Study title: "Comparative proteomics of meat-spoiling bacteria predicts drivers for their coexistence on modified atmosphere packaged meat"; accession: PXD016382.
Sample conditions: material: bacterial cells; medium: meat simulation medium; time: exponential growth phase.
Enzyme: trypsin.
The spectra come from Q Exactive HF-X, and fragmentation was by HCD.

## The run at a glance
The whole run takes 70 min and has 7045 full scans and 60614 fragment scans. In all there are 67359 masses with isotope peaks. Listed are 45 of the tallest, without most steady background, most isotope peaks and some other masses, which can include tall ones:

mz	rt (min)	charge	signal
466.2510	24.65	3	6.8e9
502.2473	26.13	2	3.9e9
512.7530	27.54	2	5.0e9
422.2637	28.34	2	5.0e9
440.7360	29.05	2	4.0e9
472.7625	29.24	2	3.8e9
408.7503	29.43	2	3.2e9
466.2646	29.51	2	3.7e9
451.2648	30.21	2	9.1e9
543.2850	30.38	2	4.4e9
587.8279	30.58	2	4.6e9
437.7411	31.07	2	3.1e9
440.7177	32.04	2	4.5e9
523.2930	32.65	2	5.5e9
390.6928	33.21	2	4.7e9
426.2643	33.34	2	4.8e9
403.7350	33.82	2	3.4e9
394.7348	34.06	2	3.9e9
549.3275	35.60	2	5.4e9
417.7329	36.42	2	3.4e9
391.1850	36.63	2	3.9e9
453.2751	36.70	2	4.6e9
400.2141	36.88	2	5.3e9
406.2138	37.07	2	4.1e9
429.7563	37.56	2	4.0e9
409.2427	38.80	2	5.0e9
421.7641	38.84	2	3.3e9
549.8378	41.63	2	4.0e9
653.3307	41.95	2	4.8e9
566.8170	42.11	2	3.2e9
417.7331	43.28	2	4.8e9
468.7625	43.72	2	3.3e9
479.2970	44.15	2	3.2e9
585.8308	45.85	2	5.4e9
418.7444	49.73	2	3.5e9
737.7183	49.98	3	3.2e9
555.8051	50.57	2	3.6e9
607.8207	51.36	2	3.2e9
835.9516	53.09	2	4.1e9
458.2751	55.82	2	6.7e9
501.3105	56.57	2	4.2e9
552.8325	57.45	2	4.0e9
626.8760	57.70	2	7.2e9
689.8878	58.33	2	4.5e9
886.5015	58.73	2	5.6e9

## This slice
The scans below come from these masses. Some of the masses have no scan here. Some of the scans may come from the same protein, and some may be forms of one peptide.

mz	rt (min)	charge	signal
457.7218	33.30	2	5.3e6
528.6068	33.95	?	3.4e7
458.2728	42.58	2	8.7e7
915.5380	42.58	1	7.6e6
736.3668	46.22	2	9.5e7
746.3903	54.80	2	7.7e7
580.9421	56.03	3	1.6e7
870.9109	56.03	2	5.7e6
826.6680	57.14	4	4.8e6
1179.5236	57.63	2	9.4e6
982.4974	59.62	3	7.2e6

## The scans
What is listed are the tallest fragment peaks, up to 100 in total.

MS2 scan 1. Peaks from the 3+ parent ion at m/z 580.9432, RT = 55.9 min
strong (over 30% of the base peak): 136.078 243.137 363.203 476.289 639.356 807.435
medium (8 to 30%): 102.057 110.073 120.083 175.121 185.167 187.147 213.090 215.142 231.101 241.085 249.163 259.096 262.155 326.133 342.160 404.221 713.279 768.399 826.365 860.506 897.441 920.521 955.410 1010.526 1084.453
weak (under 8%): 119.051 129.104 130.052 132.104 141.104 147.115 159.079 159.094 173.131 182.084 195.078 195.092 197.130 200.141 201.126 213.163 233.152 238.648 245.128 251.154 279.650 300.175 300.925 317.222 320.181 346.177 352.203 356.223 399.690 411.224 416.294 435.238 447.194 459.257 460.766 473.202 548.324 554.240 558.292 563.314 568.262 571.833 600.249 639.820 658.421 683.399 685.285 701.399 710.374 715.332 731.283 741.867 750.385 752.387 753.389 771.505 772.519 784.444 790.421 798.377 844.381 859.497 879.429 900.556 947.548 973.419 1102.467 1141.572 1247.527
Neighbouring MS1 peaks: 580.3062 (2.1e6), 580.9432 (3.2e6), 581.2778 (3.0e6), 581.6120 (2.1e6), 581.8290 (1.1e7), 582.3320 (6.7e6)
Best hit: EEFGHMIEEYITSR [high, 99%]
Source protein: Probable GTP-binding protein EngB (yihA, A0AB35FYM5)
Assignments: 102.057 [a1], 110.073 [immonium H], 120.083 [immonium F], 136.078 [immonium Y], 175.121 [y1], 187.147 [int. IT-CO], 195.092 [int. GH], 197.130 [int. IT-H2O], 215.142 [int. IT], 231.101 [a2], 238.648 [y4++], 241.085 [b2-H2O], 243.137 [int. IE], 245.128 [y2-NH3], 259.096 [b2], 262.155 [y2], 320.181 [y5++], 326.133 [int. GHM], 342.160 [int. FGH], 346.177 [y3-NH3], 363.203 [y3], 473.202 [int. FGHM], 476.289 [y4], 600.249 [b5], 639.356 [y5], 639.820 [y10++], 713.279 [b6-H2O], 741.867 [y12++], 750.385 [y6-H2O], 768.399 [y6], 826.365 [b7-H2O], 844.381 [b7], 879.429 [y7-H2O], 897.441 [y7], 955.410 [b8-H2O], 973.419 [b8], 1010.526 [y8], 1084.453 [b9-H2O], 1102.467 [b9], 1141.572 [y9], 1247.527 [b10-H2O]

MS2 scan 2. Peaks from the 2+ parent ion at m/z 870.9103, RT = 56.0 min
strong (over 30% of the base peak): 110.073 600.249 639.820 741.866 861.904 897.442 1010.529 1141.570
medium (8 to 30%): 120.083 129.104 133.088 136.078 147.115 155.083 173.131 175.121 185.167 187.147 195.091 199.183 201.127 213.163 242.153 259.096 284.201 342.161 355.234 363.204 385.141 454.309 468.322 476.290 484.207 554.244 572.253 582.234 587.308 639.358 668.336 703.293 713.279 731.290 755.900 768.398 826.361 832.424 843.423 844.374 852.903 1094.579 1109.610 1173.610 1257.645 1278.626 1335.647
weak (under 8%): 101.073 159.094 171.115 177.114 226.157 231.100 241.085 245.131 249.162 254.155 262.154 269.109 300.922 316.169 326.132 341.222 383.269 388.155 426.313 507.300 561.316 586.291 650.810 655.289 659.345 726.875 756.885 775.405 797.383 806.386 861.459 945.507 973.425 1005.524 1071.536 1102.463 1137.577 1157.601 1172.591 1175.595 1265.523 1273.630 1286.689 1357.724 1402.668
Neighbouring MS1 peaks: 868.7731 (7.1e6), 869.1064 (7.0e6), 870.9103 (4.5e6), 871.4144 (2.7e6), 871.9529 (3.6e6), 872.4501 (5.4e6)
The same neutral mass as scan 1, in a different charge state and at about the same time. The peaks in common include that scan's y4, y5, y6, y7, y8, y9, y10++ and y12++.
Best hit: EEFGHMIEEYITSR [high, 99%]
Source protein: Probable GTP-binding protein EngB (yihA, A0AB35FYM5)
Assignments: 110.073 [immonium H], 120.083 [immonium F], 136.078 [immonium Y], 175.121 [y1], 195.091 [int. GH], 231.100 [a2], 241.085 [b2-H2O], 245.131 [y2-NH3], 259.096 [b2], 262.154 [y2], 269.109 [int. HM], 326.132 [int. GHM], 342.161 [int. FGH], 363.204 [y3], 388.155 [b3-H2O], 476.290 [y4], 572.253 [a5], 582.234 [b5-H2O], 600.249 [b5], 639.358 [y5], 639.820 [y10++], 668.336 [y11++], 703.293 [a6], 713.279 [b6-H2O], 731.290 [b6], 741.866 [y12++], 768.398 [y6], 797.383 [y13-H2O++], 806.386 [y13++], 826.361 [b7-H2O], 844.374 [b7], 861.904 [precursor-H2O++], 897.442 [y7], 973.425 [b8], 1010.529 [y8], 1102.463 [b9], 1141.570 [y9], 1265.523 [b10], 1278.626 [y10], 1335.647 [y11]

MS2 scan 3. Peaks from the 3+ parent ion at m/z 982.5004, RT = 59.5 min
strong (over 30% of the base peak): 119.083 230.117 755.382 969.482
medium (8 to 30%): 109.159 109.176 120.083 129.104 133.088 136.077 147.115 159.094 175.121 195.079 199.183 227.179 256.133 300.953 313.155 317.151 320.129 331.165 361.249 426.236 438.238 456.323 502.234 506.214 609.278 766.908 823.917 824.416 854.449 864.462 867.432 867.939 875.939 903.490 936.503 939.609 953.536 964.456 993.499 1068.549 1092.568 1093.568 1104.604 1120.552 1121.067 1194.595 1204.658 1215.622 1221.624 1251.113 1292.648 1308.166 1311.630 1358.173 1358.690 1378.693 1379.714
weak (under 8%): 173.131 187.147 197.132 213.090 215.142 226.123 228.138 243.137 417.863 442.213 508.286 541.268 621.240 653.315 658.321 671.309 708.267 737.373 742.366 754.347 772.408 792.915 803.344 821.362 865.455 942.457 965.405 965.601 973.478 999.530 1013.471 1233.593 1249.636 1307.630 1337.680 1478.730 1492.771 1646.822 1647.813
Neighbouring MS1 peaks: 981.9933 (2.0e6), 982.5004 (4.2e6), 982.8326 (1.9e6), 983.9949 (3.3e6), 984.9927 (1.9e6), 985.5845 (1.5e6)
Best hit: TQTLNFYNVEDKLYFVDVPGYGYAK via the M+1 peak [medium, 75%]; TQTLNFYN(deam)VEDKLYFVDVPGYGYAK [very low, 15%]
The extra dalton could be deamidation or an isotope peak.
Source protein: Probable GTP-binding protein EngB (yihA, A0AB35FYM5)
Assignments (first sequence): 120.083 [immonium F], 129.104 [y1-H2O], 136.077 [immonium Y], 147.115 [y1], 187.147 [int. TL-CO], 197.132 [int. VP], 213.090 [b2-NH3], 215.142 [int. TL], 228.138 [int. LN], 230.117 [b2], 313.155 [b3-H2O], 331.165 [b3], 426.236 [b4-H2O], 438.238 [y4], 541.268 [b5-NH3], 658.321 [y6], 737.373 [y13-H2O++], 755.382 [y7], 854.449 [y8], 867.939 [y15++], 964.456 [b8-H2O], 969.482 [y9], 973.478 [y17-NH3++], 1068.549 [y10], 1120.552 [y19++], 1215.622 [y11], 1251.113 [y21++], 1307.630 [y22++], 1358.173 [y23++], 1378.693 [y12]

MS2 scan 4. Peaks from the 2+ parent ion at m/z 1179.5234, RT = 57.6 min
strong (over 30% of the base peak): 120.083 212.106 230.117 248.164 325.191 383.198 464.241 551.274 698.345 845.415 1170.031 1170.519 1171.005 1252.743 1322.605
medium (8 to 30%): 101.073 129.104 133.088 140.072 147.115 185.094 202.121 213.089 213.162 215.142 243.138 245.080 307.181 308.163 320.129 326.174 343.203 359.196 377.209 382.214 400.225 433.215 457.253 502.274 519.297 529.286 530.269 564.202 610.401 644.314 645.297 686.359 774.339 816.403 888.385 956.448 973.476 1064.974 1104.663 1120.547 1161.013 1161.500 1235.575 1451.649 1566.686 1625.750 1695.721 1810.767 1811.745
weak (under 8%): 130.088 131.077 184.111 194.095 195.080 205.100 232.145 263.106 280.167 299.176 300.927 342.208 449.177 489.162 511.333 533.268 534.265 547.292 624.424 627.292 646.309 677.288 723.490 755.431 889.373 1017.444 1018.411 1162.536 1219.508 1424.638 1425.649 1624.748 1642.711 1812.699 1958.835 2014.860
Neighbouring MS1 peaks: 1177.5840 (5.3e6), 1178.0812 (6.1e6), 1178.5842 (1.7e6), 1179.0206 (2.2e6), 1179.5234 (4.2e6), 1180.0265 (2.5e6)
Best hit: QTLGFDEDESDFQFFSSETK via the M+1 peak [medium, 65%]; QTLGFN(deam)EDESDFQFFSSETK via the M+1 peak [very low, 25%]
Assignments (first sequence): 101.073 [a1], 120.083 [immonium F], 129.104 [y1-H2O], 130.088 [y1-NH3], 147.115 [y1], 202.121 [a2], 205.100 [int. GF], 212.106 [b2-H2O], 213.089 [b2-NH3], 215.142 [int. TL], 230.117 [b2], 245.080 [int. DE], 248.164 [y2], 263.106 [int. FD], 320.129 [int. GFD], 325.191 [b3-H2O], 326.174 [b3-NH3], 343.203 [b3], 359.196 [y3-H2O], 377.209 [y3], 382.214 [b4-H2O], 383.198 [b4-NH3], 400.225 [b4], 433.215 [int. LGFD], 464.241 [y4], 519.297 [a5], 529.286 [b5-H2O], 530.269 [b5-NH3], 533.268 [y5-H2O], 547.292 [b5], 551.274 [y5], 644.314 [b6-H2O], 645.297 [b6-NH3], 698.345 [y6], 774.339 [b7-NH3], 845.415 [y7], 888.385 [b8-H2O], 889.373 [b8-NH3], 956.448 [y8-NH3], 973.476 [y8], 1018.411 [b9-NH3], 1120.547 [y9], 1170.519 [precursor-NH3++], 1235.575 [y10], 1322.605 [y11], 1451.649 [y12], 1566.686 [y13], 1695.721 [y14], 1810.767 [y15], 2014.860 [y17]

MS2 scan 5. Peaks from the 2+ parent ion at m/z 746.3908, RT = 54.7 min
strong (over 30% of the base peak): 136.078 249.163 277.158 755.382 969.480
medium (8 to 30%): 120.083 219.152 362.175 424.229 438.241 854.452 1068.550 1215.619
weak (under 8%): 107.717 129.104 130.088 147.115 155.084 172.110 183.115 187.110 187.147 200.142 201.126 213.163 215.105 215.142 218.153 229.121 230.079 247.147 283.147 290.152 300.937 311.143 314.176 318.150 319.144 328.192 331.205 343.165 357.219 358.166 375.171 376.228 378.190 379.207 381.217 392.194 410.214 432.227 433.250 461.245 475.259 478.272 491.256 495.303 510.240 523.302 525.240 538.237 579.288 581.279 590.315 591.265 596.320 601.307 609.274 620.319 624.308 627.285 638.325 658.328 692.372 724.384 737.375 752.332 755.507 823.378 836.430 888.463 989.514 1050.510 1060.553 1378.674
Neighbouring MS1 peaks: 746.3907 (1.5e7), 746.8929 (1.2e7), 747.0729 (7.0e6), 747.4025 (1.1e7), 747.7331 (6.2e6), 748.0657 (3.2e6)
Best hit: LYFVDVPGYGYAK [high, 99%]
Source protein: Probable GTP-binding protein EngB (yihA, A0AB35FYM5)
Assignments: 120.083 [immonium F], 129.104 [y1-H2O], 130.088 [y1-NH3], 136.078 [immonium Y], 147.115 [y1], 155.084 [int. PG], 187.110 [int. VD-CO], 200.142 [y2-H2O], 201.126 [y2-NH3], 215.105 [int. VD], 218.153 [y2], 219.152 [int. FV-CO], 247.147 [int. FV], 249.163 [a2], 277.158 [b2], 283.147 [int. YF-CO], 311.143 [int. YF], 314.176 [int. VDV], 318.150 [int. PGY], 362.175 [int. FVD], 375.171 [int. PGYG], 381.217 [y3], 410.214 [int. YFV], 424.229 [b3], 438.241 [y4], 461.245 [int. FVDV], 495.303 [a4], 523.302 [b4], 525.240 [int. YFVD], 538.237 [int. PGYGY], 601.307 [y5], 609.274 [int. PGYGYA], 620.319 [b5-H2O], 638.325 [b5], 658.328 [y6], 755.382 [y7], 854.452 [y8], 969.480 [y9], 1068.550 [y10], 1215.619 [y11], 1378.674 [y12]

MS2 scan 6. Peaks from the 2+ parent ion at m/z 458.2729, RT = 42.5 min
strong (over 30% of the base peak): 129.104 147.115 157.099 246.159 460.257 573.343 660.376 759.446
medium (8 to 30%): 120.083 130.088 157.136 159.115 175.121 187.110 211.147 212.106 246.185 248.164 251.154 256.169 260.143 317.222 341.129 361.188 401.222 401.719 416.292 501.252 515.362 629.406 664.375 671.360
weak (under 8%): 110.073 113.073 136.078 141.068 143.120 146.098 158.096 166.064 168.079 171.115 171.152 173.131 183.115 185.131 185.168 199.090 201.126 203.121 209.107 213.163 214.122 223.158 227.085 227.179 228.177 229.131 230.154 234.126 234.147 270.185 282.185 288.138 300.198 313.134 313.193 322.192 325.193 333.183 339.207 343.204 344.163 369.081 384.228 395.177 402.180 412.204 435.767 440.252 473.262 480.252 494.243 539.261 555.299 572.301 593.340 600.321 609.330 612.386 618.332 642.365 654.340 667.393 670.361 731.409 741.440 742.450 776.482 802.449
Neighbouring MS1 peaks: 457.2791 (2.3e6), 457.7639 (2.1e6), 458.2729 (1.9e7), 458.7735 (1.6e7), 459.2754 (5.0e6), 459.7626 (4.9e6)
Best hit: GVVSLVDAR [high, 99%]
Source protein: Probable GTP-binding protein EngB (yihA, A0AB35FYM5)
Assignments: 129.104 [a2], 157.099 [b2], 158.096 [y1-NH3], 159.115 [int. VS-CO], 173.131 [int. SL-CO], 175.121 [y1], 183.115 [int. SL-H2O], 185.168 [int. LV-CO], 187.110 [int. VS], 201.126 [int. SL], 213.163 [int. LV], 228.177 [a3], 229.131 [y2-NH3], 246.159 [y2], 256.169 [b3], 282.185 [int. VSL-H2O], 300.198 [int. VSL], 325.193 [b4-H2O], 343.204 [b4], 344.163 [y3-NH3], 361.188 [y3], 460.257 [y4], 573.343 [y5], 642.365 [y6-H2O], 660.376 [y6], 741.440 [y7-H2O], 759.446 [y7]

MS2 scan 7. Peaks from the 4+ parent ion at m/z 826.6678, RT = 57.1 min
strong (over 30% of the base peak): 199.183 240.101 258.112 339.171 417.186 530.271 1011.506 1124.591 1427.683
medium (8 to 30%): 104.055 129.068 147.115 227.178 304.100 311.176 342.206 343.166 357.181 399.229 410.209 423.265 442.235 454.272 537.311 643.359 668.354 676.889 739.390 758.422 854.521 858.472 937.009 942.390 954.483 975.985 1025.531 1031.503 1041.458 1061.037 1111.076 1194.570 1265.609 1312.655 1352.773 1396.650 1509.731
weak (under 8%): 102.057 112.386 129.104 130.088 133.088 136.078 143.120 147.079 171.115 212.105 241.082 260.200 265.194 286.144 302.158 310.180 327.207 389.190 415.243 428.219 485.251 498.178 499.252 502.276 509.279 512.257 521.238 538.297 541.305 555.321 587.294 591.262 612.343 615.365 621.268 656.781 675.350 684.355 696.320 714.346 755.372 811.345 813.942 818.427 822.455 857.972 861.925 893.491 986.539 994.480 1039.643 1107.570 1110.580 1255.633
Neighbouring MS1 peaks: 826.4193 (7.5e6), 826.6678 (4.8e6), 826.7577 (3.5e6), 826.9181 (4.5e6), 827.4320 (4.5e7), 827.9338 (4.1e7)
Best hit: MDVHNVDMVMSAVSAAQYPTDGKPEIALVGR via the M+2 peak [fairly high, 90%]
Source protein: Probable GTP-binding protein EngB (yihA, A0AB35FYM5)
Assignments: 102.057 [immonium E], 104.055 [immonium M], 136.078 [immonium Y], 521.238 [b9++], 621.268 [b11-H2O++], 656.781 [b12-H2O++], 676.889 [y13++], 696.320 [b6], 758.422 [y14++], 811.345 [b7], 813.942 [y15-NH3++], 822.455 [y15++], 854.521 [y8], 857.972 [y16++], 858.472 [y16++ isotope], 893.491 [y17++], 937.009 [y18++], 942.390 [b8], 986.539 [y19++], 1039.643 [y10], 1041.458 [b9], 1352.773 [y13]

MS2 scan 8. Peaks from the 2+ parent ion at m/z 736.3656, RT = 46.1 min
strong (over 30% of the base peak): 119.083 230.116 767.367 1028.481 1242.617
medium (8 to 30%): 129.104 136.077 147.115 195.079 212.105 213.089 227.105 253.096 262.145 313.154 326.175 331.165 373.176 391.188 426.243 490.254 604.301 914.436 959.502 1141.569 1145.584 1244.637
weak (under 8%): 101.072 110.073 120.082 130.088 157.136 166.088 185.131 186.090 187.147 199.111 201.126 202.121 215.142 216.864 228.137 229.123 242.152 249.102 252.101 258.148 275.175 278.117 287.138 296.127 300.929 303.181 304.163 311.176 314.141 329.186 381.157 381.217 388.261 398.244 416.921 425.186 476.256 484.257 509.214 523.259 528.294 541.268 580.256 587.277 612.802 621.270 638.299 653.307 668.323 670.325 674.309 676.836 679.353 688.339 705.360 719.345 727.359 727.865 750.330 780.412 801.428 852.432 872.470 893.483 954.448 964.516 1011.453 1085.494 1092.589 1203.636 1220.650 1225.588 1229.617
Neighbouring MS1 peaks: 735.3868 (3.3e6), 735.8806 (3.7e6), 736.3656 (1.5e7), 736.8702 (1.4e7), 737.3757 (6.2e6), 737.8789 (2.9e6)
Best hit: TQTLNFYNVEDK [high, 99%]
Source protein: Probable GTP-binding protein EngB (yihA, A0AB35FYM5)
Assignments: 101.072 [immonium Q], 120.082 [immonium F], 129.104 [y1-H2O], 130.088 [y1-NH3], 136.077 [immonium Y], 147.115 [y1], 187.147 [int. TL-CO], 201.126 [int. VE-CO], 202.121 [a2], 212.105 [b2-H2O], 213.089 [b2-NH3], 215.142 [int. TL], 228.137 [int. LN], 229.123 [int. VE], 230.116 [b2], 262.145 [y2], 278.117 [int. YN], 311.176 [int. TLN-H2O], 313.154 [b3-H2O], 314.141 [b3-NH3], 329.186 [int. TLN], 331.165 [b3], 373.176 [y3-H2O], 391.188 [y3], 425.186 [int. NFY], 426.243 [b4-H2O], 476.256 [int. TLNF], 490.254 [y4], 541.268 [b5-NH3], 587.277 [y5-NH3], 604.301 [y5], 612.802 [y10-H2O++], 676.836 [y11-H2O++], 688.339 [b6-NH3], 705.360 [b6], 727.359 [precursor-H2O++], 727.865 [precursor-H2O++ isotope], 767.367 [y6], 914.436 [y7], 1011.453 [y8-NH3], 1028.481 [y8], 1141.569 [y9], 1225.588 [y10-NH3], 1242.617 [y10]
Likely co-fragmented peptide: DHQQAINFMLQK, charge 2, m/z 736.88; its peaks: 253.096 [b2], 275.175 [y2], 381.157 [b3], 388.261 [y3], 509.214 [b4], 580.256 [b5], 780.412 [y6], 954.448 [b8], 1085.494 [b9]

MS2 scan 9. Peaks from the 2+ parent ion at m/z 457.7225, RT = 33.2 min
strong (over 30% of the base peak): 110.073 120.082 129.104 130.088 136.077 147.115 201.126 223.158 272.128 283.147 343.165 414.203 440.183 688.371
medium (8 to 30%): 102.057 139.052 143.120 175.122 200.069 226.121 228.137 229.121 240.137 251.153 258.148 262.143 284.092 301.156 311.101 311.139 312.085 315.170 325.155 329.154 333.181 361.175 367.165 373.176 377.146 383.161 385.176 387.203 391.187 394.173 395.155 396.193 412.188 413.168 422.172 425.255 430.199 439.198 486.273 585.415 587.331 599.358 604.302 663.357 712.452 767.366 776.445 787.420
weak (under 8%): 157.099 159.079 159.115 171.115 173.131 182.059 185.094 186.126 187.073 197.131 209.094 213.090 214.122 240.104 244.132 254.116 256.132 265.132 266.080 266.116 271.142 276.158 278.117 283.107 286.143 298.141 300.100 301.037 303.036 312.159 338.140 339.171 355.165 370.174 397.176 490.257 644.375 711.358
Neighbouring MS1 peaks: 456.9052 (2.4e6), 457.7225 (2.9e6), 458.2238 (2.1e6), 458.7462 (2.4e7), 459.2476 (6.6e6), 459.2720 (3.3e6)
Relative to scan 8, the neutral mass is about 557.29 Da lighter. Recurring here: that scan's y1, y2, y3, y4, y5 and y6.
Best hit: FYNVEDK [high, 99%]
Source protein: Probable GTP-binding protein EngB (yihA, A0AB35FYM5)
Assignments: 102.057 [immonium E], 120.082 [immonium F], 129.104 [y1-H2O], 130.088 [y1-NH3], 136.077 [immonium Y], 147.115 [y1], 244.132 [y2-H2O], 262.143 [y2], 283.147 [a2], 311.139 [b2], 325.155 [int. NVE-H2O], 343.165 [int. NVE], 373.176 [y3-H2O], 391.187 [y3], 490.257 [y4], 604.302 [y5], 767.366 [y6]

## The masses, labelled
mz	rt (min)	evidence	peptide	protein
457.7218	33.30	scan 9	FYNVEDK	yihA
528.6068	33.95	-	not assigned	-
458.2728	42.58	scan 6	GVVSLVDAR	yihA
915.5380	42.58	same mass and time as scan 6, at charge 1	GVVSLVDAR	yihA
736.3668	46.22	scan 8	TQTLNFYNVEDK	yihA
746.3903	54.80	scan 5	LYFVDVPGYGYAK	yihA
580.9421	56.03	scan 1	EEFGHMIEEYITSR	yihA
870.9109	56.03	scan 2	EEFGHMIEEYITSR	yihA
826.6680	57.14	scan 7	MDVHNVDMVMSAVSAAQYPTDGKPEIALVGR via the M+2 peak	yihA
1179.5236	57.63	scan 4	QTLGFDEDESDFQFFSSETK via the M+1 peak (uncertain)	-
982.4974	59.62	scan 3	TQTLNFYNVEDKLYFVDVPGYGYAK via the M+1 peak (uncertain)	yihA

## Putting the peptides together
- Scans 1, 2, 3, 5, 6, 7, 8 and 9: 7 peptides of Probable GTP-binding protein EngB (yihA, A0AB35FYM5). These scans cover residues 1-31, 59-83, 90-103 and 108-116 of its 194 residues.